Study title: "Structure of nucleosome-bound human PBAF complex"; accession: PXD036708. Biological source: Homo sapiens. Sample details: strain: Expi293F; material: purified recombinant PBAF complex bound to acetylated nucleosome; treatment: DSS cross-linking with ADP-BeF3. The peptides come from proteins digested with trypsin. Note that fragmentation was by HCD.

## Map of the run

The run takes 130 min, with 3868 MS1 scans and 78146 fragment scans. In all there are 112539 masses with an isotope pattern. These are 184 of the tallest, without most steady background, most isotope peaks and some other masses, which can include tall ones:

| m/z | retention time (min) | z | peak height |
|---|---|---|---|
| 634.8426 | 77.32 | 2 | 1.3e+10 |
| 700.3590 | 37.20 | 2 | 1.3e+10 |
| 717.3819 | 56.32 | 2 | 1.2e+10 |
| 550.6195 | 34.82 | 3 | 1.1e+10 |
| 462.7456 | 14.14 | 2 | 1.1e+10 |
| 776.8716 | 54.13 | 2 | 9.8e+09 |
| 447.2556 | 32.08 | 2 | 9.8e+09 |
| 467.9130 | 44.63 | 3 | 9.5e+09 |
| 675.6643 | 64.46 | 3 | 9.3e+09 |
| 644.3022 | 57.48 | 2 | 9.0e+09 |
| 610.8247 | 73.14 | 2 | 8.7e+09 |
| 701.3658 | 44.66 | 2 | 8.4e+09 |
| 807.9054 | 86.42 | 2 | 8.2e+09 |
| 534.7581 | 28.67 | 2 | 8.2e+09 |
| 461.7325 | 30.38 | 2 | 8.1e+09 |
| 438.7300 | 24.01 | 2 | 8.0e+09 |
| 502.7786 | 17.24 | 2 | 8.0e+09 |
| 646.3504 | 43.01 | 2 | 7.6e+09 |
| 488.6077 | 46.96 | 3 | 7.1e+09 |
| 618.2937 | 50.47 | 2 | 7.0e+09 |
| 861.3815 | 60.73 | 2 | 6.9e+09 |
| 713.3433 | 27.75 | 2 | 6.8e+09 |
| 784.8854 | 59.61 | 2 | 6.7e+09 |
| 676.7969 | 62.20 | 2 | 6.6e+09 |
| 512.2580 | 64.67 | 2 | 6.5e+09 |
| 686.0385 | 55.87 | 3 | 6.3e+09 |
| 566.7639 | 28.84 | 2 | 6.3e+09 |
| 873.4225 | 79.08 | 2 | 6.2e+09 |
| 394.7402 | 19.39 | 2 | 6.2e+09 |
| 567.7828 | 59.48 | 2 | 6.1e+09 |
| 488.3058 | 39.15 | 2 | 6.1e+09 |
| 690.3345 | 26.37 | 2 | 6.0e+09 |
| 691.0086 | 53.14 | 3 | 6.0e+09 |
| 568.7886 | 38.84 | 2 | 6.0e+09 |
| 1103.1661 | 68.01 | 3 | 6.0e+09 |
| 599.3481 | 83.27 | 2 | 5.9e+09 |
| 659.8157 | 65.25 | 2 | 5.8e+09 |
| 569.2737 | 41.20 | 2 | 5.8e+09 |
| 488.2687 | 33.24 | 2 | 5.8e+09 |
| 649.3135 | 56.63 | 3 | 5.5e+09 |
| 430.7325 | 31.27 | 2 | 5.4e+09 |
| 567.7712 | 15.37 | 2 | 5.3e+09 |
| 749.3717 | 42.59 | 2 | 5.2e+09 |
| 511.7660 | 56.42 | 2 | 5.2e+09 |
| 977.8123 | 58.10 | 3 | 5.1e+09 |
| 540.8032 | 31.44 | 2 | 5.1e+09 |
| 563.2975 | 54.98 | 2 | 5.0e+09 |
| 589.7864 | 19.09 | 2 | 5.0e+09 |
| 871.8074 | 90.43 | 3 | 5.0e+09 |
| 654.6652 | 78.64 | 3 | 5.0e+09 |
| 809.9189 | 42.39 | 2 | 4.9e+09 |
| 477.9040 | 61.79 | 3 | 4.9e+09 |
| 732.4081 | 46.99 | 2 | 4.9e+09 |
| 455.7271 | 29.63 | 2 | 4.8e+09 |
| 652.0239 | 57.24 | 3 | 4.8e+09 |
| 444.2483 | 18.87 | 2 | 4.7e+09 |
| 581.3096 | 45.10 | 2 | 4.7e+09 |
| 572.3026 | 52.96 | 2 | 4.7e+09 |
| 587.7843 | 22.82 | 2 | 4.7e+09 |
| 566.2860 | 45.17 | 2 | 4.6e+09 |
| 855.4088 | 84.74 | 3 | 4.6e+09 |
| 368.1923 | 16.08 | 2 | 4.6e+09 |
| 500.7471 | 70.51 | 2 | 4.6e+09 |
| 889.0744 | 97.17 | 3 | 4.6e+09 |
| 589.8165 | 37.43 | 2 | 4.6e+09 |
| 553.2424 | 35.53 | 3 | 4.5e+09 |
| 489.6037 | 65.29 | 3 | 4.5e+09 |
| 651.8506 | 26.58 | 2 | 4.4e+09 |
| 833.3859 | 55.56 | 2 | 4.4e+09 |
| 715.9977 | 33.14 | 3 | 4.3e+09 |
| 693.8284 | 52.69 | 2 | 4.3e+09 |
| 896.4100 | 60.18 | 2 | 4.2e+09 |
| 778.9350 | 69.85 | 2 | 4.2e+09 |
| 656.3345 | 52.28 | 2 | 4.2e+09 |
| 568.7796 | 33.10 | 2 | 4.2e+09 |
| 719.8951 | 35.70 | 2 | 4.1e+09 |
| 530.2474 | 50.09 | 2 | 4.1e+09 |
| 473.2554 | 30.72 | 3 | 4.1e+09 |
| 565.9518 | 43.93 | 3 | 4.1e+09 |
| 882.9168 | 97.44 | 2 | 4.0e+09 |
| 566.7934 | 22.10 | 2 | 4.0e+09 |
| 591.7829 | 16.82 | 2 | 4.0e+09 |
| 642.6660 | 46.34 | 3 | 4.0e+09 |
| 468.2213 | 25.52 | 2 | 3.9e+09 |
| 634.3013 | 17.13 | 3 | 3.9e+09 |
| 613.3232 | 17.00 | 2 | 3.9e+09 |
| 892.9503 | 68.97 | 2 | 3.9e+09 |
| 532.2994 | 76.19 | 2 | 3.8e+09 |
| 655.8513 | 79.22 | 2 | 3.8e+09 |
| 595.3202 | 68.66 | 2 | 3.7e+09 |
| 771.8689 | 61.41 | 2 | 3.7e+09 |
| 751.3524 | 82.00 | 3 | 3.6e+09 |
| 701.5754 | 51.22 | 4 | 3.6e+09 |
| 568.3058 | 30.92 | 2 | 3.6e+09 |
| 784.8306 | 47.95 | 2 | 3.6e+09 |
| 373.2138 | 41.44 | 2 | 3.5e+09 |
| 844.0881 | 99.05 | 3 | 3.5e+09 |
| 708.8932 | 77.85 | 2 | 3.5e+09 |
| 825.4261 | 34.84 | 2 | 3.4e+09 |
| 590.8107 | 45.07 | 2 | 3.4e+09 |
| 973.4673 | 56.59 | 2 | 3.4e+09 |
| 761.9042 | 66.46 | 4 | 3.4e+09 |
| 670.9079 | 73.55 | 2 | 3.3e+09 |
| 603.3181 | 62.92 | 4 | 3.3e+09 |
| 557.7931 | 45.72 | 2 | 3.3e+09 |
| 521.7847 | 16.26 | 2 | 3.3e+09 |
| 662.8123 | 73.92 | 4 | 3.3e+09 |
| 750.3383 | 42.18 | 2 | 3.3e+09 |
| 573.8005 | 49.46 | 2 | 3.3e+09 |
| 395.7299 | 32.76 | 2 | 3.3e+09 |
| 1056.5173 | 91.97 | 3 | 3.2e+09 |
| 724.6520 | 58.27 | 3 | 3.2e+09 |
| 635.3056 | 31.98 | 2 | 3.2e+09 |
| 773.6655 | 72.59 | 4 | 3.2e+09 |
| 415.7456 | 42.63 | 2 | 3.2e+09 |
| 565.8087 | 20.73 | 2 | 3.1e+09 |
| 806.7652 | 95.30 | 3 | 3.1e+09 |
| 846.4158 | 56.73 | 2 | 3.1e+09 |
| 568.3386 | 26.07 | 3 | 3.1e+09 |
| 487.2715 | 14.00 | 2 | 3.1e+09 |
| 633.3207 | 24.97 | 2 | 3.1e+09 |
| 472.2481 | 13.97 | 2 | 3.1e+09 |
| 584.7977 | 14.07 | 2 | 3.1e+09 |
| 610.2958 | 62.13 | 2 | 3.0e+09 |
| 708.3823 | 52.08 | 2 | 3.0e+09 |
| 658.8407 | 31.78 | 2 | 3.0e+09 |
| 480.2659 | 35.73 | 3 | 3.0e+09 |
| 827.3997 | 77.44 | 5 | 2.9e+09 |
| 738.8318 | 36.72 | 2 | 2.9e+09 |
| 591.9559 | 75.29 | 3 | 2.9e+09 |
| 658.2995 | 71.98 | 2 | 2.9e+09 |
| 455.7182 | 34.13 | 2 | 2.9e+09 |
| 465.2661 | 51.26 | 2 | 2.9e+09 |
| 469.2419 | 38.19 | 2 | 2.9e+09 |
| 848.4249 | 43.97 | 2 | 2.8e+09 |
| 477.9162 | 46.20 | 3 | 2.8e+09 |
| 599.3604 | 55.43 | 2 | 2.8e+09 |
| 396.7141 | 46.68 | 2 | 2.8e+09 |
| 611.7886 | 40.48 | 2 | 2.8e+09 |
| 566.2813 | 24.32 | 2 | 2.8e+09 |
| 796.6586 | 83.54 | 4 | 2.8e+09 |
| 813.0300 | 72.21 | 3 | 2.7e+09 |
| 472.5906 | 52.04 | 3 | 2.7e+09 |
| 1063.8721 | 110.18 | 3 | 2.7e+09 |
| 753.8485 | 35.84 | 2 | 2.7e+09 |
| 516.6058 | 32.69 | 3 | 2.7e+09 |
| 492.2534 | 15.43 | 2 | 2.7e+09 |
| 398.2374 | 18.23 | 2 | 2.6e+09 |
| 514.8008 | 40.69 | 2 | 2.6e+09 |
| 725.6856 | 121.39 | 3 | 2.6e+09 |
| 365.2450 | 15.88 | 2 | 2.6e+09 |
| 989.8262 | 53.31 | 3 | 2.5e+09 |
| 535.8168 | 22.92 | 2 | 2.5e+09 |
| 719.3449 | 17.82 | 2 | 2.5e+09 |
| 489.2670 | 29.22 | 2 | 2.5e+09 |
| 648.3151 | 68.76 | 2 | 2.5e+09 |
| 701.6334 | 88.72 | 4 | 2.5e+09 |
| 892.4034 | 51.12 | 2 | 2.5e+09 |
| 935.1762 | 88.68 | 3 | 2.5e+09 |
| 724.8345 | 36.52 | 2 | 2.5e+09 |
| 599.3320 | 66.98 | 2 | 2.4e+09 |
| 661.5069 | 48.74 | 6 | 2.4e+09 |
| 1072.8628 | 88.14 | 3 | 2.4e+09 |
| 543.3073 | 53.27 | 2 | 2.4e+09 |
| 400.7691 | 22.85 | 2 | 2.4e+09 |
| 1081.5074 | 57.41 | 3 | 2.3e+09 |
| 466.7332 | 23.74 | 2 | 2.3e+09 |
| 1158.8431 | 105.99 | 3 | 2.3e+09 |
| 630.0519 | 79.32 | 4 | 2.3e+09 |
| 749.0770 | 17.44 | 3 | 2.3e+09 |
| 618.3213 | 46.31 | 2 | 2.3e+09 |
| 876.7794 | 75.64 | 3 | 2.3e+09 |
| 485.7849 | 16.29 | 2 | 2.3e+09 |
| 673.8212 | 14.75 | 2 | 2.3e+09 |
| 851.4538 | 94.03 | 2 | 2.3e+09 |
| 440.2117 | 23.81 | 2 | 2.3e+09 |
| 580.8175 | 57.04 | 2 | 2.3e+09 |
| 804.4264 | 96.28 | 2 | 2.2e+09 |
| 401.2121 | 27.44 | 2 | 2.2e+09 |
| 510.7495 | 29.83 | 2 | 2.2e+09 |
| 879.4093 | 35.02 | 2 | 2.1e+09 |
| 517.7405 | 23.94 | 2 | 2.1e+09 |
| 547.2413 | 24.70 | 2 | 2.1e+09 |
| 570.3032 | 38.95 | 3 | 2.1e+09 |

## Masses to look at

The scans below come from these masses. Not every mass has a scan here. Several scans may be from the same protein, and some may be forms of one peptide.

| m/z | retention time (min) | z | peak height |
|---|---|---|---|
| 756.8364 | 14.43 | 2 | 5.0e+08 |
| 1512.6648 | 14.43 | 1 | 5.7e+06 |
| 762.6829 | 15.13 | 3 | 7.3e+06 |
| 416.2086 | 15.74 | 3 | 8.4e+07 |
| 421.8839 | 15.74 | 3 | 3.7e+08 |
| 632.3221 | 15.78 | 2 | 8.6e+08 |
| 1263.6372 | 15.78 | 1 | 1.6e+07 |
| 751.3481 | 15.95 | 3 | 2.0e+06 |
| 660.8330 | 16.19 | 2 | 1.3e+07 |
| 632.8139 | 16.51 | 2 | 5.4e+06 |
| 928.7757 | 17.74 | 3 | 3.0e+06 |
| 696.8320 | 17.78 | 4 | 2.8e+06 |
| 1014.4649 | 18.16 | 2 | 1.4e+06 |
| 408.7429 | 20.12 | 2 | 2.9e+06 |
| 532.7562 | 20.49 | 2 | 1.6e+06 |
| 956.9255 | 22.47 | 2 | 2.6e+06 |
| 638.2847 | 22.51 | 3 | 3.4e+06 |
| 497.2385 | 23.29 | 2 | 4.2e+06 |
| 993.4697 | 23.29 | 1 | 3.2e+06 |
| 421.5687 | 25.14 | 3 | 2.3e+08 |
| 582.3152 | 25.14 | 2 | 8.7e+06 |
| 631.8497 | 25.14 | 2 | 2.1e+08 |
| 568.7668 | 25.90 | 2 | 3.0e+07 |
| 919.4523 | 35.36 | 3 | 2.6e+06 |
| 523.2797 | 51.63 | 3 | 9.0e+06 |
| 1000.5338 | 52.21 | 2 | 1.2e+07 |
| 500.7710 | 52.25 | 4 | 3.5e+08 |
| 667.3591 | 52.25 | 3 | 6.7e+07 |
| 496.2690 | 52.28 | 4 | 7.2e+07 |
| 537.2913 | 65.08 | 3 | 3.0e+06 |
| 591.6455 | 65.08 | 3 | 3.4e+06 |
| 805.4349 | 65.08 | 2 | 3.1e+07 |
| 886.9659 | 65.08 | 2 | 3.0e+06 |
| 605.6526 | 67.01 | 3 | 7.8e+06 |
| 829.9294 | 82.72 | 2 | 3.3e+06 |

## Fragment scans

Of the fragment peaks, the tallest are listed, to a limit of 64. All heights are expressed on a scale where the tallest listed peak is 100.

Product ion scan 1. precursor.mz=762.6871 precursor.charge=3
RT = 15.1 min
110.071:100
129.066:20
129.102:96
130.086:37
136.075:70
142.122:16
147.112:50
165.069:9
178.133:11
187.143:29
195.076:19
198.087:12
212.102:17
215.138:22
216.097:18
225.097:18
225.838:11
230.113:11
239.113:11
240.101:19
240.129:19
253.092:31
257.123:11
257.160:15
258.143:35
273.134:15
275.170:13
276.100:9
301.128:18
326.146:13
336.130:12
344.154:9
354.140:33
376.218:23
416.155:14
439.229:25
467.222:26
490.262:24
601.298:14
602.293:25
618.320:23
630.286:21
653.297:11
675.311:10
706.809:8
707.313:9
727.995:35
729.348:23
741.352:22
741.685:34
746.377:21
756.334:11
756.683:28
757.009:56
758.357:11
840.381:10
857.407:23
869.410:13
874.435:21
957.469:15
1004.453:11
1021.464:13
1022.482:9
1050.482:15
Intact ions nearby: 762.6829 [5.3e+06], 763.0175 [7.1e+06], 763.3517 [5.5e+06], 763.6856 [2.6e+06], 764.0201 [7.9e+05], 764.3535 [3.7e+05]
Ions assigned: 147.112 y1 +K; 275.170 y2 +Q; 376.218 y3 +T; 490.262 y4 +N; 618.320 y5 +Q; 746.377 y6 +Q; 874.435 y7 +Q; 1021.464 y8 +M[+15.9949]; 215.138 b2 +IT; 467.222 b4 +DH; 630.286 b5 +Y; 1050.482 b8 +KEY; 706.809 b11²⁺ +SQM[+15.9949]; 129.102 y1-H2O; 130.086 y1-NH3; 257.160 y2-H2O; 258.143 y2-NH3; 601.298 y5-NH3; 729.348 y6-NH3; 857.407 y7-NH3; 957.469 y8-CH4SO; 1004.453 y8-NH3; 741.352 b6-NH3; 869.410 b7-H2O; 187.143 a2; 439.229 a4; 602.293 a5; 756.683 p-H2O³⁺; 757.009 p-NH3³⁺; 198.087 int. SQ-H2O; 212.102 int. TQ-H2O; 216.097 int. SQ; 225.097 int. DH-CO; 230.113 int. TQ; 253.092 int. DH; 257.123 int. QQ; 273.134 int. HY-CO; 276.100 int. QM[+15.9949]; 301.128 int. HY; 326.146 int. QNT-H2O; 336.130 int. TDH-H2O; 344.154 int. QNT; 354.140 int. TDH; 416.155 int. DHY; 110.071 immonium H; 136.075 immonium Y; 707.313 b11²⁺+i
Possible peptides:
#1 ITDHYKEYSQM[+15.9949]QQQNTQK (confidence 90%)

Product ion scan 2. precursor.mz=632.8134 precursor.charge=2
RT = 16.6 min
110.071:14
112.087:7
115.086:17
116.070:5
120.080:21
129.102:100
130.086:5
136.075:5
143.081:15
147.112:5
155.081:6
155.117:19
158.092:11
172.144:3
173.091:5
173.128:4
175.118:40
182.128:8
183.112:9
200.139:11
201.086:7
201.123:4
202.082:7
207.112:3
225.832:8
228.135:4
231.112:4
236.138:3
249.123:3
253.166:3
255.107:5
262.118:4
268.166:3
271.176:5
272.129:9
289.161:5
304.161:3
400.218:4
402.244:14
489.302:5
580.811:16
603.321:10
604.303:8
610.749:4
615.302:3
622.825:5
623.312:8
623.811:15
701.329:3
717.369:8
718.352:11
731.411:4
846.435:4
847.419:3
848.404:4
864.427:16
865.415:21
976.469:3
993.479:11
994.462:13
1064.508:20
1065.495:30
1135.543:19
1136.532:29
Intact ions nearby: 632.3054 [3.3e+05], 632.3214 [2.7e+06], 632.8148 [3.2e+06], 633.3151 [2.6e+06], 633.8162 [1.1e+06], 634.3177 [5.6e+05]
Ions assigned: 175.118 y1 +R; 289.161 y2 +N; 402.244 y3 +L; 604.303 y5 +SN[+0.9840]; 718.352 y6 +N; 865.415 y7 +F; 994.462 y8 +E; 1065.495 y9 +A; 1136.532 y10 +A; 200.139 b2 +KA; 271.176 b3 +A; 400.218 b4 +E; 976.469 b9; 158.092 y1-NH3; 182.128 b2-H2O; 183.112 b2-NH3; 253.166 b3-H2O; 172.144 a2; 623.811 p-H2O²⁺; 115.086 int. AA-CO; 143.081 int. AA; 173.091 int. AE-CO; 201.086 int. AE; 202.082 int. NS; 228.135 int. LN; 262.118 int. FN; 112.087 immonium R-NH3; 120.080 immonium F
Possible peptides:
#1 KAAEFNSN[+0.9840]LNR (confidence 80%)
#2 KAAEFN[+0.9840]SNLNR (confidence 20%)
Localization is not certain.

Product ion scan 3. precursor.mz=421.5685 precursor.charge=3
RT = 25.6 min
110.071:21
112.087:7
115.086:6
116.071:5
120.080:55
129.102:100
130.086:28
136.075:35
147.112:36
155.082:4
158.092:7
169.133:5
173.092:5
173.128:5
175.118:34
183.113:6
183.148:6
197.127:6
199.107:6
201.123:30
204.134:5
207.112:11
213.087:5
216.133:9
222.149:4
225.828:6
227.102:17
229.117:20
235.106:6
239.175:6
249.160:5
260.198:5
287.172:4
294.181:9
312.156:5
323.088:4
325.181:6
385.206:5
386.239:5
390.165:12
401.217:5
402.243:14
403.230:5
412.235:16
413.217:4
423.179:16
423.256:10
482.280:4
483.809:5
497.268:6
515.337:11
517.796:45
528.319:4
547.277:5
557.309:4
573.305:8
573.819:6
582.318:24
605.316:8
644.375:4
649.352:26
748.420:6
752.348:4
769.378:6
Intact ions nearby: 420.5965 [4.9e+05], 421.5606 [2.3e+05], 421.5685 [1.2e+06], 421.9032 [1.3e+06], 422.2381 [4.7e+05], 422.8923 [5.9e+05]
Ions assigned: 147.112 y1 +K; 260.198 y2 +I; 423.256 y3 +Y; 649.352 y5 +PE; 325.181 y5²⁺; 748.420 y6 +V; 482.280 y8²⁺ +SK; 517.796 y9²⁺ +A; 582.318 y10²⁺ +E; 229.117 b2 +VE; 129.102 y1-H2O; 130.086 y1-NH3; 573.305 y10-H2O²⁺; 497.268 b5-H2O; 201.123 a2; 287.172 int. ASK; 386.239 int. ASKV; 390.165 int. PEY; 136.075 immonium Y
Possible peptides:
#1 VEASKVPEYIK (confidence 99%)

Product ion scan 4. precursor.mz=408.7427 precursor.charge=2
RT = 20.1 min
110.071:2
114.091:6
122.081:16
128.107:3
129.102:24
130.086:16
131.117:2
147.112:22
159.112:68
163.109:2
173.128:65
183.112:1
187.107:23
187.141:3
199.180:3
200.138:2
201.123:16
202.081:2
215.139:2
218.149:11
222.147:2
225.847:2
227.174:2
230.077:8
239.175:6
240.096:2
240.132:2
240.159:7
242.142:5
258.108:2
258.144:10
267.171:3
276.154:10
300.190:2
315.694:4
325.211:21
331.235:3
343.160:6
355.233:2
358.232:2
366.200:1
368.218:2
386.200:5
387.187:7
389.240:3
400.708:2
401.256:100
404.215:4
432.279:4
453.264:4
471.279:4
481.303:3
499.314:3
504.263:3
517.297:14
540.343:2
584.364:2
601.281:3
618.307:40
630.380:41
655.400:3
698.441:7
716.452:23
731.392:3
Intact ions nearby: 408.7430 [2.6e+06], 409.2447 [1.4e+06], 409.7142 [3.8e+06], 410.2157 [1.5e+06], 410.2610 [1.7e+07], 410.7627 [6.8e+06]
Ions assigned: 147.112 y1 +K; 276.154 y2 +E; 404.215 y3 +Q; 517.297 y4 +L; 630.380 y5 +I; 315.694 y5²⁺; 187.107 b2 +SV; 300.190 b3 +I; 129.102 y1-H2O; 130.086 y1-NH3; 258.144 y2-H2O; 386.200 y3-H2O; 387.187 y3-NH3; 159.112 a2; 355.233 int. ILQ
Possible peptides:
#1 SVILQEK (confidence 98%)

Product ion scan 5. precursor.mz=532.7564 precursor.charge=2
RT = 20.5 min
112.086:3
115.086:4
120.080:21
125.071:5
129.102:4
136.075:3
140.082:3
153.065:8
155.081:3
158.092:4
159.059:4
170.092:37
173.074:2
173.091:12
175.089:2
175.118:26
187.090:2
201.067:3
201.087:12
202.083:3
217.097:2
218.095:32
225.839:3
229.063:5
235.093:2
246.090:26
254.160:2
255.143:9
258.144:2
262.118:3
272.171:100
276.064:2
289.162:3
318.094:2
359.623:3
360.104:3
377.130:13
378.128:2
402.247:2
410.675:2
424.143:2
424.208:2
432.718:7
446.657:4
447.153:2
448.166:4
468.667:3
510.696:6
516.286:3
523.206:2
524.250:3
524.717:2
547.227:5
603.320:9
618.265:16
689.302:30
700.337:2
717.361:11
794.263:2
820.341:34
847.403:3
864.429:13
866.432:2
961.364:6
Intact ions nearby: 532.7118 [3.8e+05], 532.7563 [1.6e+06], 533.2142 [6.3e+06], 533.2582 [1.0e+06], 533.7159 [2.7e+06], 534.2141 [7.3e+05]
Ions assigned: 175.118 y1 +R; 289.162 y2 +N; 402.247 y3 +L; 516.286 y4 +N; 603.320 y5 +S; 717.361 y6 +N; 864.429 y7 +F; 432.718 y7²⁺; 201.087 b2 +AE; 158.092 y1-NH3; 700.337 y6-NH3; 847.403 y7-NH3; 424.208 y7-NH3²⁺; 173.091 a2; 524.250 p-NH3²⁺; 112.086 immonium R-NH3; 120.080 immonium F
Possible peptides:
#1 AEFNSNLNR (confidence 99%)

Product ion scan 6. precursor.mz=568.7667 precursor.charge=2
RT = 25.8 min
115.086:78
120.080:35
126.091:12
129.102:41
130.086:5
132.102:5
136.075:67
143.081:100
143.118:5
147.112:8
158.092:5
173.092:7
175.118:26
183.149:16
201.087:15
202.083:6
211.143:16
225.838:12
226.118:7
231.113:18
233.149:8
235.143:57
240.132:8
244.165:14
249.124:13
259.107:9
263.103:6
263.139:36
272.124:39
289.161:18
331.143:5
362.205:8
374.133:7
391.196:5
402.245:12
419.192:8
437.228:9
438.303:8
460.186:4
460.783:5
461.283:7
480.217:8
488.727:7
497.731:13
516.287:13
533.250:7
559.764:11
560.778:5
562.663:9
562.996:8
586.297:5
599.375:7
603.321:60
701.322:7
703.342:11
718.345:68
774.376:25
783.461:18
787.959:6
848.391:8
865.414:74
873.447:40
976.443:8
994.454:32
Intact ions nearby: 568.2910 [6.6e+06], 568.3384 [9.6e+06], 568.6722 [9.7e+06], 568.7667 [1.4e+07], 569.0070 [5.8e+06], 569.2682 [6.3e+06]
Against scan 5, the neutral mass is about 72.02 Da heavier. Recurring here: that scan's y1, y2, y3, y4 and y5.
Ions assigned: 175.118 y1 +R; 289.161 y2 +N; 402.245 y3 +L; 516.287 y4 +N; 603.321 y5 +S; 718.345 y6 +N[+0.9840]; 865.414 y7 +F; 994.454 y8 +E; 497.731 y8²⁺; 533.250 y9²⁺ +A; 143.081 b2 +AA; 272.124 b3 +E; 419.192 b4 +F; 158.092 y1-NH3; 586.297 y5-NH3; 701.322 y6-NH3; 976.443 y8-H2O; 488.727 y8-H2O²⁺; 115.086 a2; 391.196 a4; 559.764 p-H2O²⁺; 173.092 int. AE-CO; 201.087 int. AE; 202.083 int. SN; 263.103 int. FN[+0.9840]; 120.080 immonium F
Possible peptides:
#1 AAEFN[+0.9840]SNLNR (confidence 99%)

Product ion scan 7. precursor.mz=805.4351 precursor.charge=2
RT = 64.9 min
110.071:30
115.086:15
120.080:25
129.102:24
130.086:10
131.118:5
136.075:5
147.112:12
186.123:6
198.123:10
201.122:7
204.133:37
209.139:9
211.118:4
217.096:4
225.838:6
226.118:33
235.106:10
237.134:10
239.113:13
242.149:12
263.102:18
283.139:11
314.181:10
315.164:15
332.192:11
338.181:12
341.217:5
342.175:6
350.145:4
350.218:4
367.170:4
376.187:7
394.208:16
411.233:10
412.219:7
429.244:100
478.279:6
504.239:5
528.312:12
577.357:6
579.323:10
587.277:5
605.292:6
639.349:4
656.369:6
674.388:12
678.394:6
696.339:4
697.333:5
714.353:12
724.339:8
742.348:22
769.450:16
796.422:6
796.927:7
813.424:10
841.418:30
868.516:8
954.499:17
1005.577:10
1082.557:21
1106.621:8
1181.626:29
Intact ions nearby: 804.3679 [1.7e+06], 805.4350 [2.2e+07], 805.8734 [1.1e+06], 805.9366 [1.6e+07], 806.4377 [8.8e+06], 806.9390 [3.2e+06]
Ions assigned: 147.112 y1 +K; 204.133 y2 +G; 332.192 y3 +Q; 429.244 y4 +P; 528.312 y5 +V; 656.369 y6 +Q; 769.450 y7 +I; 868.516 y8 +V; 1005.577 y9 +H; 1106.621 y10 +T; 674.388 y12²⁺ +LQ; 263.102 b2 +FD; 376.187 b3 +L; 504.239 b4 +Q; 605.292 b5 +T; 742.348 b6 +H; 841.418 b7 +V; 954.499 b8 +I; 1082.557 b9 +Q; 1181.626 b10 +V; 129.102 y1-H2O; 130.086 y1-NH3; 186.123 y2-H2O; 314.181 y3-H2O; 315.164 y3-NH3; 411.233 y4-H2O; 412.219 y4-NH3; 639.349 y6-NH3; 587.277 b5-H2O; 724.339 b6-H2O; 235.106 a2; 714.353 a6; 813.424 a7; 796.927 p-NH3²⁺; 198.123 int. PQ-CO; 209.139 int. HV-CO; 211.118 int. TH-CO; 226.118 int. PQ; 237.134 int. HV; 239.113 int. TH; 242.149 int. LQ; 283.139 int. PQG; 338.181 int. THV; 341.217 int. VIQ; 350.218 int. HVI; 367.170 int. QTH; 478.279 int. HVIQ; 110.071 immonium H; 120.080 immonium F
Possible peptides:
#1 FDLQTHVIQVPQGK (confidence 99%)

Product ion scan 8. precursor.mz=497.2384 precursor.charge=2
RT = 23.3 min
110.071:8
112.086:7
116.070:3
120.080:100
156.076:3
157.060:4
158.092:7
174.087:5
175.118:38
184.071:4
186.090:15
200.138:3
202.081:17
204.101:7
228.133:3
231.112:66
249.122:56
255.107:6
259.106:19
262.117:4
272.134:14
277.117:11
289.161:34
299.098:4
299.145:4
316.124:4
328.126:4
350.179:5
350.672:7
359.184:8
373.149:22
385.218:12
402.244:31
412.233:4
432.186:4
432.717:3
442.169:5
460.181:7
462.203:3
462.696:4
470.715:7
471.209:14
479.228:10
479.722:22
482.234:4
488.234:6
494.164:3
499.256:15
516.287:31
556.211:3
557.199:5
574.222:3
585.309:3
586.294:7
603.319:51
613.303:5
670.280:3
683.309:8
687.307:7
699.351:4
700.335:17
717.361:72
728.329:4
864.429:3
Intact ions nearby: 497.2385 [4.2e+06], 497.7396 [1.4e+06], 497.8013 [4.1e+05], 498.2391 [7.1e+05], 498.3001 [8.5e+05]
Compared with scan 5, this peptide measures about 71.04 Da lighter. Shared peaks include scan 5's y1, y2, y3, y4, y5, y6, y7 and y7²⁺.
Ions assigned: 175.118 y1 +R; 289.161 y2 +N; 402.244 y3 +L; 516.287 y4 +N; 603.319 y5 +S; 717.361 y6 +N; 359.184 y6²⁺; 864.429 y7 +F; 432.717 y7²⁺; 277.117 b2 +EF; 158.092 y1-NH3; 272.134 y2-NH3; 385.218 y3-NH3; 499.256 y4-NH3; 585.309 y5-H2O; 586.294 y5-NH3; 699.351 y6-H2O; 700.335 y6-NH3; 350.179 y6-H2O²⁺; 350.672 y6-NH3²⁺; 259.106 b2-H2O; 373.149 b3-H2O; 460.181 b4-H2O; 574.222 b5-H2O; 687.307 b6-H2O; 249.122 a2; 488.234 p-H2O²⁺; 174.087 int. NS-CO; 184.071 int. NS-H2O; 200.138 int. NL-CO; 202.081 int. NS; 228.133 int. NL; 262.117 int. FN; 316.124 int. NSN; 112.086 immonium R-NH3; 120.080 immonium F
Possible peptides:
#1 EFNSNLNR (confidence 99%)

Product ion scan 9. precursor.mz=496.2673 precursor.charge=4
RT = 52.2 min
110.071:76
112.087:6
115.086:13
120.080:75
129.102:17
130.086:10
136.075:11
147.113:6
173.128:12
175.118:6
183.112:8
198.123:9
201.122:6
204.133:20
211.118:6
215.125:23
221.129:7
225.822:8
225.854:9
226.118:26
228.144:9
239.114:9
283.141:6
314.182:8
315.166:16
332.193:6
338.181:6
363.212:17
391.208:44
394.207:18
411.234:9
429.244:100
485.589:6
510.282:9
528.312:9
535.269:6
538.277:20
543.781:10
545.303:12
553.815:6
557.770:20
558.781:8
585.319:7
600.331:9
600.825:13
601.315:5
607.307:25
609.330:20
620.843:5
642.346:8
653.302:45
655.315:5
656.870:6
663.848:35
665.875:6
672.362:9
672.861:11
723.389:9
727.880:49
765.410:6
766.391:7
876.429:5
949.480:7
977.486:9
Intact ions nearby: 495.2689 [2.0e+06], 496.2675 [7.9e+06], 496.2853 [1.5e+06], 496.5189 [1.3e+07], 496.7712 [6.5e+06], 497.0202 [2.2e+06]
Ions assigned: -
Possible peptides: unidentified

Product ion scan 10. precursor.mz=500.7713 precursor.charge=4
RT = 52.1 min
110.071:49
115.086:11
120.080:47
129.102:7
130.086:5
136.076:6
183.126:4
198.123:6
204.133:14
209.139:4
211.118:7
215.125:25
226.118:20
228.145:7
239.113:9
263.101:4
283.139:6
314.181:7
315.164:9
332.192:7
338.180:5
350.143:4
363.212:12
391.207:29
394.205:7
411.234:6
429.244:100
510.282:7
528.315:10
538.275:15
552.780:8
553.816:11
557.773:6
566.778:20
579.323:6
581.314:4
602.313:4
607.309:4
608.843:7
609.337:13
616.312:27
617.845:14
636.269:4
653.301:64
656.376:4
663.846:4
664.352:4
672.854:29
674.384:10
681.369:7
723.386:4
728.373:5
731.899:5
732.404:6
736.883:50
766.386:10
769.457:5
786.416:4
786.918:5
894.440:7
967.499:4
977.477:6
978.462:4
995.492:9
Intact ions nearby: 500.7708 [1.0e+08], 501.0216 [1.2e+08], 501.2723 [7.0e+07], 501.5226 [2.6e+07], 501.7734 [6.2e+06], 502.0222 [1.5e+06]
Against scan 7, this peptide measures about 390.20 Da heavier. The peaks in common include that scan's y2, y3, y4, y5, y6, y7 and y12²⁺. Moved by the same mass: scan 7's b2 to 653.301 (b5 here), b3 to 766.386 (b6 here), b4 to 894.440 (b7 here), b5 to 995.492 (b8 here).
Ions assigned: 204.133 y2 +GK; 332.192 y3 +Q; 429.244 y4 +P; 215.125 y4²⁺; 528.315 y5 +V; 656.376 y6 +Q; 769.457 y7 +I; 553.816 y10²⁺ +THV; 617.845 y11²⁺ +Q; 674.384 y12²⁺ +L; 731.899 y13²⁺ +D; 228.145 b2 +RA; 391.207 b3 +Y; 538.275 b4 +F; 653.301 b5 +D; 766.386 b6 +L; 894.440 b7 +Q; 995.492 b8 +T; 566.778 b9²⁺ +H; 616.312 b10²⁺ +V; 672.854 b11²⁺ +I; 736.883 b12²⁺ +Q; 786.416 b13²⁺ +V; 129.102 y1-H2O; 130.086 y1-NH3; 314.181 y3-H2O; 315.164 y3-NH3; 411.234 y4-H2O; 608.843 y11-H2O²⁺; 609.337 y11-NH3²⁺; 723.386 y13-NH3²⁺; 211.118 b2-NH3; 636.269 b5-NH3; 977.477 b8-H2O; 978.462 b8-NH3; 557.773 b9-H2O²⁺; 607.309 b10-H2O²⁺; 663.846 b11-H2O²⁺; 728.373 b12-NH3²⁺; 363.212 a3; 510.282 a4; 967.499 a8; 198.123 int. PQ-CO; 226.118 int. PQ; 239.113 int. TH; 263.101 int. FD; 283.139 int. PQG; 338.180 int. THV; 110.071 immonium H; 120.080 immonium F; 136.076 immonium Y; 664.352 b11-H2O²⁺+i; 732.404 y13²⁺+i; 786.918 b13²⁺+i
Possible peptides:
#1 RAYFDLQTHVIQVPQGK (confidence 99%)

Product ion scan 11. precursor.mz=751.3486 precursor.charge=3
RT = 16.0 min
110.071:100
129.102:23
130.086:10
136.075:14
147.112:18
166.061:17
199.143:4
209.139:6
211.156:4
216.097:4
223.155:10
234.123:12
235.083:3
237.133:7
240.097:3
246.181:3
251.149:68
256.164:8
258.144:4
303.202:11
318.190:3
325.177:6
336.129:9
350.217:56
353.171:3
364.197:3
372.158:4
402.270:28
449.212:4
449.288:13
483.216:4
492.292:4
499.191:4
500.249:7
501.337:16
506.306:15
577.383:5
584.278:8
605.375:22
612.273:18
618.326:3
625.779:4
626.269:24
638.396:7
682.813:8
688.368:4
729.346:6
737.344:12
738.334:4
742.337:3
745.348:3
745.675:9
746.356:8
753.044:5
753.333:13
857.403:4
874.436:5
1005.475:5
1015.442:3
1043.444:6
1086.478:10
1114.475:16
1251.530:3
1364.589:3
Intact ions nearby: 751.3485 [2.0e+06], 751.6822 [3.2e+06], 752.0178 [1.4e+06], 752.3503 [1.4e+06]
Ions assigned: 147.112 y1 +K; 874.436 y7; 1005.475 y8 +M; 449.212 b4; 612.273 b5 +Y; 129.102 y1-H2O; 130.086 y1-NH3; 258.144 y2-NH3; 729.346 y6-NH3; 857.403 y7-NH3; 1015.442 b8-NH3; 584.278 a5; 745.348 p-H2O³⁺; 745.675 p-NH3³⁺; 336.129 int. TD[-18.0106]H; 499.191 int. TD[-18.0106]HY; 110.071 immonium H; 136.075 immonium Y
Possible peptides:
#1 ITD[-18.0106]HYKEYSQMQQQNTQK (confidence 20%)
#2 IT[-18.0106]DHYKEYSQMQQQNTQK (confidence 15%)
Localization is not certain.

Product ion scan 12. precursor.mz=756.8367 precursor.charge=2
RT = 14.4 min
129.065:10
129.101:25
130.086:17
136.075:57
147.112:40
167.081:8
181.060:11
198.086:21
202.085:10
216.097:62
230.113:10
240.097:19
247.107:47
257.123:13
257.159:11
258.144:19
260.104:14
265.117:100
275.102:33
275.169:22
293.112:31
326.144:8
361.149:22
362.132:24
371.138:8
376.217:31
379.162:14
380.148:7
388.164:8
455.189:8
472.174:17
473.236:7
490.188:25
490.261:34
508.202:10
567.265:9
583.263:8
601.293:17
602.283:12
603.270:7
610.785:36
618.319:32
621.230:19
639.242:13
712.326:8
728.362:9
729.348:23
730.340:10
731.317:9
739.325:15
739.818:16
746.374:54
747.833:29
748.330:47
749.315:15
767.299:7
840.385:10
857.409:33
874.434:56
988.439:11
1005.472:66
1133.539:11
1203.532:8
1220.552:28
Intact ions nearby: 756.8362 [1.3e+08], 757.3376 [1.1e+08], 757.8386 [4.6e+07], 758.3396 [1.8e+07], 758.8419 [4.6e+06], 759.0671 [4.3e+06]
Against scan 1, the neutral mass is about 773.38 Da lighter. The peaks in common include scan 1's y1, y2, y3, y4, y5, y6 and y7.
Ions assigned: 147.112 y1 +K; 275.169 y2 +Q; 376.217 y3 +T; 490.261 y4 +N; 618.319 y5 +Q; 746.374 y6 +Q; 874.434 y7 +Q; 1005.472 y8 +M; 1133.539 y9 +Q; 567.265 y9²⁺; 1220.552 y10 +S; 610.785 y10²⁺; 293.112 b2 +EY; 380.148 b3 +S; 508.202 b4 +Q; 639.242 b5 +M; 767.299 b6 +Q; 129.101 y1-H2O; 130.086 y1-NH3; 257.159 y2-H2O; 258.144 y2-NH3; 473.236 y4-NH3; 601.293 y5-NH3; 728.362 y6-H2O; 729.348 y6-NH3; 857.409 y7-NH3; 988.439 y8-NH3; 1203.532 y10-NH3; 275.102 b2-H2O; 362.132 b3-H2O; 490.188 b4-H2O; 621.230 b5-H2O; 265.117 a2; 747.833 p-H2O²⁺; 748.330 p-NH3²⁺; 198.086 int. SQ-H2O; 216.097 int. SQ; 230.113 int. TQ; 257.123 int. QQ; 260.104 int. QM; 361.149 int. YSQ-H2O; 379.162 int. YSQ; 388.164 int. QMQ; 136.075 immonium Y
Possible peptides:
#1 EYSQMQQQNTQK (confidence 99%)

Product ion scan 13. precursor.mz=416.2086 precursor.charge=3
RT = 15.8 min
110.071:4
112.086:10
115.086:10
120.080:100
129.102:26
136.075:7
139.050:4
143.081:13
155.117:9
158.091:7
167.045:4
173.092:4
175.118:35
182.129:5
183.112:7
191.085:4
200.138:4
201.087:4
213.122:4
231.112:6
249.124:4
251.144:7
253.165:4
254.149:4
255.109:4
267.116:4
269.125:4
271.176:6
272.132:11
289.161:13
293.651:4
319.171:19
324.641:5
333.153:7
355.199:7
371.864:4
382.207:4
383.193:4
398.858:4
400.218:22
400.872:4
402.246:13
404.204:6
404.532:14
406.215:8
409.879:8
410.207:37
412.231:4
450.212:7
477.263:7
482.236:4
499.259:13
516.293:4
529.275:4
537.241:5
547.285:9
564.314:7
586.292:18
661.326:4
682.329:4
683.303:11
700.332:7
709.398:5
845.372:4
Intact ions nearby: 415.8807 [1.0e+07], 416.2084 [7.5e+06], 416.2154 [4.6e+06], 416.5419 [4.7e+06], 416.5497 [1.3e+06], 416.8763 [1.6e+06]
Against scan 5, this peptide measures about 182.11 Da heavier. The peaks in common include that scan's y1, y2 and y3.
Ions assigned: 175.118 y1 +R; 289.161 y2 +N; 402.246 y3 +L; 499.259 y4 +N[-17.0265]; 586.292 y5 +S; 293.651 y5²⁺; 700.332 y6 +N; 200.138 b2 +KA; 271.176 b3 +A; 400.218 b4 +E; 547.285 b5 +F; 661.326 b6 +N; 845.372 b8 +SN[-17.0265]; 158.091 y1-NH3; 272.132 y2-NH3; 482.236 y4-NH3; 682.329 y6-H2O; 683.303 y6-NH3; 182.129 b2-H2O; 183.112 b2-NH3; 253.165 b3-H2O; 254.149 b3-NH3; 382.207 b4-H2O; 383.193 b4-NH3; 529.275 b5-H2O; 410.207 p-H2O³⁺; 115.086 int. AA-CO; 143.081 int. AA; 173.092 int. AE-CO; 201.087 int. AE; 112.086 immonium R-NH3; 120.080 immonium F
Possible peptides:
#1 KAAEFNSN[-17.0265]LNR (confidence 75%)

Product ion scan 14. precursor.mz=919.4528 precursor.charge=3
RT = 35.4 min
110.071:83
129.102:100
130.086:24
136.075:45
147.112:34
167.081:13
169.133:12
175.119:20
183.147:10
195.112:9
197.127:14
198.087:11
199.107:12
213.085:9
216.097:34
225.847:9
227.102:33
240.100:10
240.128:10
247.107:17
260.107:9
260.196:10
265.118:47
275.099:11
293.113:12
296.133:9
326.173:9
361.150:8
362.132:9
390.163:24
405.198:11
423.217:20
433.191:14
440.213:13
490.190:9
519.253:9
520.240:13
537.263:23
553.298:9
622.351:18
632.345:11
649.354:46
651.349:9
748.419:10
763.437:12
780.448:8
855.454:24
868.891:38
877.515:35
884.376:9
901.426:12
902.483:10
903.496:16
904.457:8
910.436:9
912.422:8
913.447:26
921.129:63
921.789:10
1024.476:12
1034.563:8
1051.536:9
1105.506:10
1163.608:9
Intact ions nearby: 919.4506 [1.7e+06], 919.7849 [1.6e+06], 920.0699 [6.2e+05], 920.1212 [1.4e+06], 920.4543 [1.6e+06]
Compared with scan 3, the neutral mass is about 1493.65 Da heavier. Recurring here: that scan's y1, y2, y5 and y6.
Ions assigned: 147.112 y1 +K; 260.196 y2 +I; 649.354 y5 +PEY; 748.419 y6 +V; 293.113 b2 +EY; 129.102 y1-H2O; 130.086 y1-NH3; 275.099 b2-H2O; 362.132 b3-H2O; 490.190 b4-H2O; 265.118 a2; 913.447 p-H2O³⁺; 326.173 int. VPE; 390.163 int. PEY; 136.075 immonium Y
Possible peptides:
#1 EYSQMQQQNTQKVEASKVPEYIK (confidence 90%)

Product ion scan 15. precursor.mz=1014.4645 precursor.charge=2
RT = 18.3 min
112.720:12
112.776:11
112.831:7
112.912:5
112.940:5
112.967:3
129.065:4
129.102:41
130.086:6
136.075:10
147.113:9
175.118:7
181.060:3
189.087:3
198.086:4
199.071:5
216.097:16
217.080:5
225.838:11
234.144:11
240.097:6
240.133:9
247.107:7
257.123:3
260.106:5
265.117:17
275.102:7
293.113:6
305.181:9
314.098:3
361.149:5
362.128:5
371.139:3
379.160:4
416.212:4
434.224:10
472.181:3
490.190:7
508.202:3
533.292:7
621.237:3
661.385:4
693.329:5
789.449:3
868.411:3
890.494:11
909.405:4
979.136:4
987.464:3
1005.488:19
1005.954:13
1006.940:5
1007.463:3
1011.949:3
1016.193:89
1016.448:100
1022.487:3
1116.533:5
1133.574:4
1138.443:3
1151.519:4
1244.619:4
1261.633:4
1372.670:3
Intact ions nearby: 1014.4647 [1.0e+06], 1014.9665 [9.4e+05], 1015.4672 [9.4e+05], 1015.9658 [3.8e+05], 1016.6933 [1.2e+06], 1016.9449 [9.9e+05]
Compared with scan 12, this peptide measures about 515.26 Da heavier. Shared peaks include scan 12's b2, b4 and y1. Shifted by that mass, divided by the ion's charge: that scan's y5 to 1133.574 (y10 here), y6 to 1261.633 (y11 here), y10²⁺ to 868.411 (y15²⁺ here).
Ions assigned: 147.113 y1 +K; 234.144 y2 +S; 305.181 y3 +A; 434.224 y4 +E; 533.292 y5 +V; 661.385 y6 +K; 789.449 y7 +Q; 890.494 y8 +T; 1133.574 y10 +QN[+0.9840]; 1261.633 y11 +Q; 868.411 y15²⁺; 293.113 b2 +EY; 508.202 b4 +SQ; 1138.443 b9; 129.102 y1-H2O; 130.086 y1-NH3; 416.212 y4-H2O; 1244.619 y11-NH3; 1372.670 y12-NH3; 275.102 b2-H2O; 490.190 b4-H2O; 621.237 b5-H2O; 265.117 a2; 1005.954 p-NH3²⁺; 361.149 int. YSQ-H2O; 379.160 int. YSQ; 136.075 immonium Y
Possible peptides:
#1 EYSQMQQQN[+0.9840]TQKVEASK (confidence 90%)
#2 EYSQMQQQ[+0.9840]NTQKVEASK (confidence 5%)
Localization is not certain.

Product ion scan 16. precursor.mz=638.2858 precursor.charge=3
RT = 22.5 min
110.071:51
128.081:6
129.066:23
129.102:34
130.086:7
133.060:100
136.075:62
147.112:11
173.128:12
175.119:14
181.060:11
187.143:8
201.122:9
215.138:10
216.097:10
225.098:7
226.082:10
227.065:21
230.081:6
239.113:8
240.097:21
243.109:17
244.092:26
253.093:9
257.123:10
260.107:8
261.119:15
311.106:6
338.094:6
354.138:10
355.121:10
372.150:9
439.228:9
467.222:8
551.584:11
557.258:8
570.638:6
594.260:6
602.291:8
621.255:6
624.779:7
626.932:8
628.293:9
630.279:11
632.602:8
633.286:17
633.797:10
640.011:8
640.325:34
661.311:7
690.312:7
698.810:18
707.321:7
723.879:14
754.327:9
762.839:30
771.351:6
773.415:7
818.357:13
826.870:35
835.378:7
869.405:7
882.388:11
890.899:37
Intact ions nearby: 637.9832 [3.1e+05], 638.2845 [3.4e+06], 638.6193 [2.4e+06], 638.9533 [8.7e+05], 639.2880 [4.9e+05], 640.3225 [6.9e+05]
Ions assigned: 133.060 y1 +N; 261.119 y2 +Q; 215.138 b2 +IT; 467.222 b4 +DH; 633.286 b10²⁺; 698.810 b11²⁺ +M; 762.839 b12²⁺ +Q; 826.870 b13²⁺ +Q; 890.899 b14²⁺ +Q; 243.109 y2-H2O; 244.092 y2-NH3; 372.150 y3-NH3; 869.405 b7-H2O; 624.779 b10-NH3²⁺; 754.327 b12-NH3²⁺; 818.357 b13-NH3²⁺; 882.388 b14-NH3²⁺; 187.143 a2; 439.228 a4; 216.097 int. SQ; 225.098 int. DH-CO; 253.093 int. DH; 257.123 int. QQ; 260.107 int. QM; 354.138 int. TDH; 110.071 immonium H; 136.075 immonium Y
Possible peptides:
#1 ITDHYKEYSQMQQQN (confidence 99%)

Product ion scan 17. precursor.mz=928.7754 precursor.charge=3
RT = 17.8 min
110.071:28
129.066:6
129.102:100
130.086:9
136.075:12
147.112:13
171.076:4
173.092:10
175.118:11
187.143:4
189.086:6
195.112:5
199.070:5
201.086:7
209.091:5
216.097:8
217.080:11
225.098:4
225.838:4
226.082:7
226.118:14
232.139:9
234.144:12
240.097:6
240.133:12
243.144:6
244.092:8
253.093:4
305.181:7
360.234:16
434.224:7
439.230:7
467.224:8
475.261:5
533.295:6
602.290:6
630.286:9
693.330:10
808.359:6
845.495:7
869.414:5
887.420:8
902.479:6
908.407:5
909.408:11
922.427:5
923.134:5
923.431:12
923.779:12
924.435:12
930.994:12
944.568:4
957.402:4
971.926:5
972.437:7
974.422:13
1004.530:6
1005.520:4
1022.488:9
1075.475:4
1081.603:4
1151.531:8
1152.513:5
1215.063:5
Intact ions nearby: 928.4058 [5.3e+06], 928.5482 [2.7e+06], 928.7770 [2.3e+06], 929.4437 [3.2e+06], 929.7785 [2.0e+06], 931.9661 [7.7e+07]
Compared with scan 1, this peptide measures about 498.26 Da heavier. Recurring here: scan 1's b4, b5 and y1.
Ions assigned: 147.112 y1 +K; 234.144 y2 +S; 305.181 y3 +A; 434.224 y4 +E; 533.295 y5 +V; 1004.530 y9; 467.224 b4; 630.286 b5 +Y; 887.420 b7 +KE; 129.102 y1-H2O; 130.086 y1-NH3; 869.414 b7-H2O; 187.143 a2; 439.230 a4; 602.290 a5; 110.071 immonium H; 136.075 immonium Y
Possible peptides:
#1 ITDHYKEYSQMQQQNTQKVEASK (confidence 90%)

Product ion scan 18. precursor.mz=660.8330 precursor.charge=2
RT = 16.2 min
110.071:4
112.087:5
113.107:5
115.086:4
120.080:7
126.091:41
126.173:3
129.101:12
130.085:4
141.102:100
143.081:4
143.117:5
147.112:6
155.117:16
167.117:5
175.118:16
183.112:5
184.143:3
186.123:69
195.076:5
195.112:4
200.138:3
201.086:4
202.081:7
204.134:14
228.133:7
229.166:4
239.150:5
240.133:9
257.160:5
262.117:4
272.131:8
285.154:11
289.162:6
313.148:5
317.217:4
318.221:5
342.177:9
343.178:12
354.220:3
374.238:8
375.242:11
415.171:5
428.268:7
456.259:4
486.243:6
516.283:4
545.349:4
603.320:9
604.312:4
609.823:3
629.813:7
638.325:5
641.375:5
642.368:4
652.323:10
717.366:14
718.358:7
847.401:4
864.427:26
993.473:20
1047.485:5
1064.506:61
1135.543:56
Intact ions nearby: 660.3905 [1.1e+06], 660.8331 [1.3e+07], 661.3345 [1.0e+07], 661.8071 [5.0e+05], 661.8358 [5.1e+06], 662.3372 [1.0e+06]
Against scan 5, the neutral mass is about 256.15 Da heavier. The peaks in common include that scan's y1, y2, y4, y5, y6 and y7.
Ions assigned: 175.118 y1 +R; 289.162 y2 +N; 516.283 y4 +NL; 603.320 y5 +S; 717.366 y6 +N; 864.427 y7 +F; 993.473 y8 +E; 1064.506 y9 +A; 1135.543 y10 +A; 257.160 b2 +K[+57.0215]A; 604.312 b5 +AEF; 718.358 b6 +N; 272.131 y2-NH3; 847.401 y7-NH3; 1047.485 y9-NH3; 239.150 b2-H2O; 240.133 b2-NH3; 229.166 a2; 652.323 p-NH3²⁺; 342.177 int. NLN; 112.087 immonium R-NH3; 120.080 immonium F
Possible peptides:
#1 K[+57.0215]AAEFNSNLNR (confidence 55%)
#2 [+57.0215]-KAAEFNSNLNR (confidence 30%)
Localization is not certain.

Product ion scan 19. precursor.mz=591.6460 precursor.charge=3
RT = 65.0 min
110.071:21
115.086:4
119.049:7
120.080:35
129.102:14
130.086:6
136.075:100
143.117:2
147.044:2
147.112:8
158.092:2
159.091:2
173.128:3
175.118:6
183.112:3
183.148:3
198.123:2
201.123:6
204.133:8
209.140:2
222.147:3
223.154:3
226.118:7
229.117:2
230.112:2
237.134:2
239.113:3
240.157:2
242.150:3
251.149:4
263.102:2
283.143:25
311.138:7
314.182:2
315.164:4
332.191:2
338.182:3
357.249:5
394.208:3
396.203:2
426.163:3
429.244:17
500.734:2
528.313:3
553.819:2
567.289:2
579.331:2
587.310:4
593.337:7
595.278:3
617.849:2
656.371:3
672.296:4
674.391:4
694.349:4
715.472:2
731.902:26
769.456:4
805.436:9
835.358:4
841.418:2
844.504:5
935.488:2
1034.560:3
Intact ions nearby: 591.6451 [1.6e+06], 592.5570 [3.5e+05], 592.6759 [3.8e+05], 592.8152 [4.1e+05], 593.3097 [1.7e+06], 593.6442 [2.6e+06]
Compared with scan 7, this peptide measures about 163.06 Da heavier. The two peak together, so the shorter may have broken off the longer in the ion source. The peaks in common include that scan's y1, y2, y3, y4, y5, y6, y7 and y12²⁺. Shifted by that mass: scan 7's b2 to 426.163 (b3 here).
Ions assigned: 147.112 y1 +K; 204.133 y2 +G; 332.191 y3 +Q; 429.244 y4 +P; 528.313 y5 +V; 656.371 y6 +Q; 769.456 y7 +I; 553.819 y10²⁺ +THV; 617.849 y11²⁺ +Q; 674.391 y12²⁺ +L; 731.902 y13²⁺ +D; 805.436 y14²⁺ +F; 311.138 b2 +YF; 426.163 b3 +D; 129.102 y1-H2O; 130.086 y1-NH3; 314.182 y3-H2O; 315.164 y3-NH3; 283.143 a2; 198.123 int. PQ-CO; 201.123 int. DL-CO; 209.140 int. HV-CO; 226.118 int. PQ; 229.117 int. DL; 230.112 int. QT; 237.134 int. HV; 239.113 int. TH; 242.150 int. LQ; 263.102 int. FD; 338.182 int. THV; 110.071 immonium H; 120.080 immonium F; 136.075 immonium Y
Possible peptides:
#1 YFDLQTHVIQVPQGK (confidence 99%)

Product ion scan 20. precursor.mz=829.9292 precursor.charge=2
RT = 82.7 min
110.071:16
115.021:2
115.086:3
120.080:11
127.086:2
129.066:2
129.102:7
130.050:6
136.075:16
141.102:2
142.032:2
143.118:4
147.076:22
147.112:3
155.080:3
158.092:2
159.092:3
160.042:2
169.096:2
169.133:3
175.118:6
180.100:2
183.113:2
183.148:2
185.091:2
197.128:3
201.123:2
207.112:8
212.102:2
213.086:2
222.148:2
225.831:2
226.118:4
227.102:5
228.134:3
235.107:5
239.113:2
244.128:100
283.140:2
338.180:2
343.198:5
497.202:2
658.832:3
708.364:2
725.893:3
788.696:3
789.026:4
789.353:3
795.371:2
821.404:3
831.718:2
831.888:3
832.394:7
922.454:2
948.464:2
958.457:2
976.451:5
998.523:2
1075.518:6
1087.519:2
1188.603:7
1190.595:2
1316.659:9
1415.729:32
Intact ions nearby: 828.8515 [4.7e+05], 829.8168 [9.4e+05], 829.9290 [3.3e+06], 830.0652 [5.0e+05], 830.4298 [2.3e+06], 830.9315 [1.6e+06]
Ions assigned: 147.076 y1 +Q; 244.128 y2 +P; 343.198 y3 +V; 235.107 b2 +AY; 497.202 b4 +FD; 976.451 b8; 1075.518 b9 +V; 1188.603 b10 +I; 1316.659 b11 +Q; 658.832 b11²⁺; 1415.729 b12 +V; 708.364 b12²⁺; 129.066 y1-H2O; 130.050 y1-NH3; 226.118 y2-H2O; 227.102 y2-NH3; 207.112 a2; 169.133 int. VP-CO; 197.128 int. VP; 228.134 int. QV; 239.113 int. TH; 338.180 int. THV; 110.071 immonium H; 120.080 immonium F; 136.075 immonium Y
Possible peptides:
#1 AYFDLQTHVIQVPQ (confidence 99%)

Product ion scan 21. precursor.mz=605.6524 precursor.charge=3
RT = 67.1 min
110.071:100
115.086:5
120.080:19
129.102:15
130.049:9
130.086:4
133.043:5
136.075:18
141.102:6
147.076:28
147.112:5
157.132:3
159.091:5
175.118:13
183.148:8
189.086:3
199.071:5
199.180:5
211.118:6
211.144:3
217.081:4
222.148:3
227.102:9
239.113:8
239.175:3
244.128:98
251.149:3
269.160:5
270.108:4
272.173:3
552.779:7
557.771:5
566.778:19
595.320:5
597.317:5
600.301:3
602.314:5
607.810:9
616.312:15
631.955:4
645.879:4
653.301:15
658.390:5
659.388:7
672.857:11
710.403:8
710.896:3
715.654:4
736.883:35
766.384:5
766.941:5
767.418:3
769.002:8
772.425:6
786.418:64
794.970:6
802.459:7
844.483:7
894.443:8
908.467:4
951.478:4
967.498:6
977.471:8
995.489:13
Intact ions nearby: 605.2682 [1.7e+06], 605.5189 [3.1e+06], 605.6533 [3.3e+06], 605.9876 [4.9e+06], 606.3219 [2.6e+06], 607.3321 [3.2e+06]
Against scan 20, the neutral mass is about 156.09 Da heavier. Recurring here: that scan's y1 and y2. Shifted by that mass, divided by the ion's charge: that scan's b4 to 653.301 (b5 here), b11²⁺ to 736.883 (b12²⁺ here), b12²⁺ to 786.418 (b13²⁺ here).
Ions assigned: 147.076 y1 +Q; 244.128 y2 +P; 653.301 b5; 766.384 b6 +L; 894.443 b7 +Q; 995.489 b8 +T; 566.778 b9²⁺ +H; 616.312 b10²⁺ +V; 672.857 b11²⁺ +I; 736.883 b12²⁺ +Q; 786.418 b13²⁺ +V; 130.049 y1-NH3; 227.102 y2-NH3; 211.118 b2-NH3; 977.471 b8-H2O; 557.771 b9-H2O²⁺; 967.498 a8; 239.113 int. TH; 110.071 immonium H; 120.080 immonium F; 136.075 immonium Y
Possible peptides:
#1 RAYFDLQTHVIQVPQ (confidence 99%)

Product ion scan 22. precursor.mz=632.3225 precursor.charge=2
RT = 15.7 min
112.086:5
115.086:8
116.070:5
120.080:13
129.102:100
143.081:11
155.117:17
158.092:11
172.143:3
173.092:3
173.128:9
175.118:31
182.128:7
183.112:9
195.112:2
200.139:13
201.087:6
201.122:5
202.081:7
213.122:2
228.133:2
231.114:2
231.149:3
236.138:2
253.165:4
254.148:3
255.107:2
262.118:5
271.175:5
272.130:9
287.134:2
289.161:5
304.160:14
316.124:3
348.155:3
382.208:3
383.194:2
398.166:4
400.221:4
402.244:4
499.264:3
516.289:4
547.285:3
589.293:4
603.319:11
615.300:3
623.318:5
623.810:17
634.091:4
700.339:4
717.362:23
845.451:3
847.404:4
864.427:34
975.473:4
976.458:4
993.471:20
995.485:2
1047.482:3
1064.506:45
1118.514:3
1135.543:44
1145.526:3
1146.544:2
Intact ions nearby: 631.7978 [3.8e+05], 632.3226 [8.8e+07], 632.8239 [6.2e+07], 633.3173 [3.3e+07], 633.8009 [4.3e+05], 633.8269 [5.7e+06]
Against scan 5, this peptide measures about 199.13 Da heavier. The peaks in common include scan 5's y1, y2, y3, y4, y5, y6 and y7. Moved by the same mass: that scan's b2 to 400.221 (b4 here).
Ions assigned: 175.118 y1 +R; 289.161 y2 +N; 402.244 y3 +L; 516.289 y4 +N; 603.319 y5 +S; 717.362 y6 +N; 864.427 y7 +F; 993.471 y8 +E; 1064.506 y9 +A; 1135.543 y10 +A; 200.139 b2 +KA; 271.175 b3 +A; 400.221 b4 +E; 547.285 b5 +F; 158.092 y1-NH3; 499.264 y4-NH3; 700.339 y6-NH3; 847.404 y7-NH3; 1047.482 y9-NH3; 1118.514 y10-NH3; 182.128 b2-H2O; 183.112 b2-NH3; 253.165 b3-H2O; 254.148 b3-NH3; 382.208 b4-H2O; 383.194 b4-NH3; 172.143 a2; 623.318 p-H2O²⁺; 623.810 p-NH3²⁺; 115.086 int. AA-CO; 143.081 int. AA; 173.092 int. AE-CO; 201.087 int. AE; 202.081 int. NS; 228.133 int. NL; 262.118 int. FN; 316.124 int. NSN; 348.155 int. AEF; 112.086 immonium R-NH3; 120.080 immonium F
Possible peptides:
#1 KAAEFNSNLNR (confidence 99%)

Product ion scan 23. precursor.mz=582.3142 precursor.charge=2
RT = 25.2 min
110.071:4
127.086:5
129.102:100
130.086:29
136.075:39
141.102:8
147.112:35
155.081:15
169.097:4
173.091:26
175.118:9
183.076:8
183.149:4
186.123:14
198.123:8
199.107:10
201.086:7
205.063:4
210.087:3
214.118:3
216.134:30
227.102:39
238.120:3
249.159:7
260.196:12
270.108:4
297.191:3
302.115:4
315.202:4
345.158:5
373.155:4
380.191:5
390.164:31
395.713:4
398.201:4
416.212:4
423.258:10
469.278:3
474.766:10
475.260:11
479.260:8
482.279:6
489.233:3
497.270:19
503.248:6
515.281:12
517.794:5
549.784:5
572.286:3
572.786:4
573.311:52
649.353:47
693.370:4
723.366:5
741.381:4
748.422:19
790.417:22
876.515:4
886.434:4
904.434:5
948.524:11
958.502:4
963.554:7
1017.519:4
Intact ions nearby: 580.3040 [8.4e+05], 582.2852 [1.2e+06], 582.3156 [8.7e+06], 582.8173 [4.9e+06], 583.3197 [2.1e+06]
Compared with scan 3, the neutral mass is about 99.07 Da lighter. The two peak together, so the shorter may have broken off the longer in the ion source. Shared peaks include scan 3's y1, y2, y3, y5, y6, y8²⁺ and y9²⁺.
Ions assigned: 147.112 y1 +K; 260.196 y2 +I; 423.258 y3 +Y; 649.353 y5 +PE; 748.422 y6 +V; 876.515 y7 +K; 963.554 y8 +S; 482.279 y8²⁺; 517.794 y9²⁺ +A; 201.086 b2 +EA; 416.212 b4 +SK; 515.281 b5 +V; 741.381 b7 +PE; 904.434 b8 +Y; 1017.519 b9 +I; 129.102 y1-H2O; 130.086 y1-NH3; 183.076 b2-H2O; 270.108 b3-H2O; 398.201 b4-H2O; 497.270 b5-H2O; 723.366 b7-H2O; 886.434 b8-H2O; 173.091 a2; 573.311 p-H2O²⁺; 198.123 int. SK-H2O; 199.107 int. PE-CO; 216.134 int. SK; 227.102 int. PE; 297.191 int. SKV-H2O; 315.202 int. SKV; 390.164 int. PEY; 489.233 int. VPEY; 503.248 int. PEYI; 136.075 immonium Y
Possible peptides:
#1 EASKVPEYIK (confidence 99%)

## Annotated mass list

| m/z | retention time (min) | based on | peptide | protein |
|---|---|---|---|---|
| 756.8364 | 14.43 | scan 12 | EYSQMQQQNTQK | PHF10 |
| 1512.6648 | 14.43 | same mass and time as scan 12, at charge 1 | EYSQMQQQNTQK | PHF10 |
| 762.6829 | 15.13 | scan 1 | ITDHYKEYSQM[+15.9949]QQQNTQK | PHF10 |
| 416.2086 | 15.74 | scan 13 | KAAEFNSN[-17.0265]LNR (uncertain) | PHF10, if the peptide is right |
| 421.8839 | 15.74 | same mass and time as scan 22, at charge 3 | KAAEFNSNLNR | PHF10 |
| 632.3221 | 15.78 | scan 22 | KAAEFNSNLNR | PHF10 |
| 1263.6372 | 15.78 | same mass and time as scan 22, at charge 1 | KAAEFNSNLNR | PHF10 |
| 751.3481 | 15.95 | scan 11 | ITD[-18.0106]HYKEYSQMQQQNTQK (only a guess) | PHF10, if the peptide is right |
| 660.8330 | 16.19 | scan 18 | K[+57.0215]AAEFNSNLNR (site uncertain) | PHF10 |
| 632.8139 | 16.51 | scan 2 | KAAEFNSN[+0.9840]LNR (site uncertain) | PHF10 |
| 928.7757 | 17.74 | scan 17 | ITDHYKEYSQMQQQNTQKVEASK | PHF10 |
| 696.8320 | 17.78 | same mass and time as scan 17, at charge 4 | ITDHYKEYSQMQQQNTQKVEASK | PHF10 |
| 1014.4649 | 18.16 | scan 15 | EYSQMQQQN[+0.9840]TQKVEASK (site uncertain) | PHF10 |
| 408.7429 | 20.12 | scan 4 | SVILQEK | PHF10 |
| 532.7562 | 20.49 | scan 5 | AEFNSNLNR | PHF10 |
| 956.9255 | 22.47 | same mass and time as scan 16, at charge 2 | ITDHYKEYSQMQQQN | PHF10 |
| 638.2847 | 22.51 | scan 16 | ITDHYKEYSQMQQQN | PHF10 |
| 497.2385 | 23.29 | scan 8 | EFNSNLNR | PHF10 |
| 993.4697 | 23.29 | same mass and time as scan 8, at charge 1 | EFNSNLNR | PHF10 |
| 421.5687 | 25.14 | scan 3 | VEASKVPEYIK | PHF10 |
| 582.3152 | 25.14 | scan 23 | EASKVPEYIK | PHF10 |
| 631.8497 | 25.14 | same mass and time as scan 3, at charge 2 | VEASKVPEYIK | PHF10 |
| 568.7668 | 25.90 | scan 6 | AAEFN[+0.9840]SNLNR | PHF10 |
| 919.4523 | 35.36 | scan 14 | EYSQMQQQNTQKVEASKVPEYIK | PHF10 |
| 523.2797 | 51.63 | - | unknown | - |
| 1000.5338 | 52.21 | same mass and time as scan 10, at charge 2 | RAYFDLQTHVIQVPQGK | PHF10 |
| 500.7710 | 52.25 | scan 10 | RAYFDLQTHVIQVPQGK | PHF10 |
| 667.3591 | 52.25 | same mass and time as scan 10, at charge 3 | RAYFDLQTHVIQVPQGK | PHF10 |
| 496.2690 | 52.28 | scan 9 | unknown | - |
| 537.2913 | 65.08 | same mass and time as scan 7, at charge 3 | FDLQTHVIQVPQGK | PHF10 |
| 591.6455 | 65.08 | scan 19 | YFDLQTHVIQVPQGK | PHF10 |
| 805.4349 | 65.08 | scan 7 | FDLQTHVIQVPQGK | PHF10 |
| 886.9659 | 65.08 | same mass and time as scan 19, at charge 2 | YFDLQTHVIQVPQGK | PHF10 |
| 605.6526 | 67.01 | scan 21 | RAYFDLQTHVIQVPQ | PHF10 |
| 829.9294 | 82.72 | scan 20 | AYFDLQTHVIQVPQ | PHF10 |

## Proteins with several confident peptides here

- Scans 1, 2, 3, 4, 5, 6, 7, 8, 10, 12, 14, 15, 16, 17, 18, 19, 20, 21, 22 and 23: 18 peptides of PHD finger protein 10 (PHF10, Q8WUB8). These scans cover residues 162-168, 173-201, 206-216 and 223-239 of its 498 residues. Scans 11 and 13 may belong here too.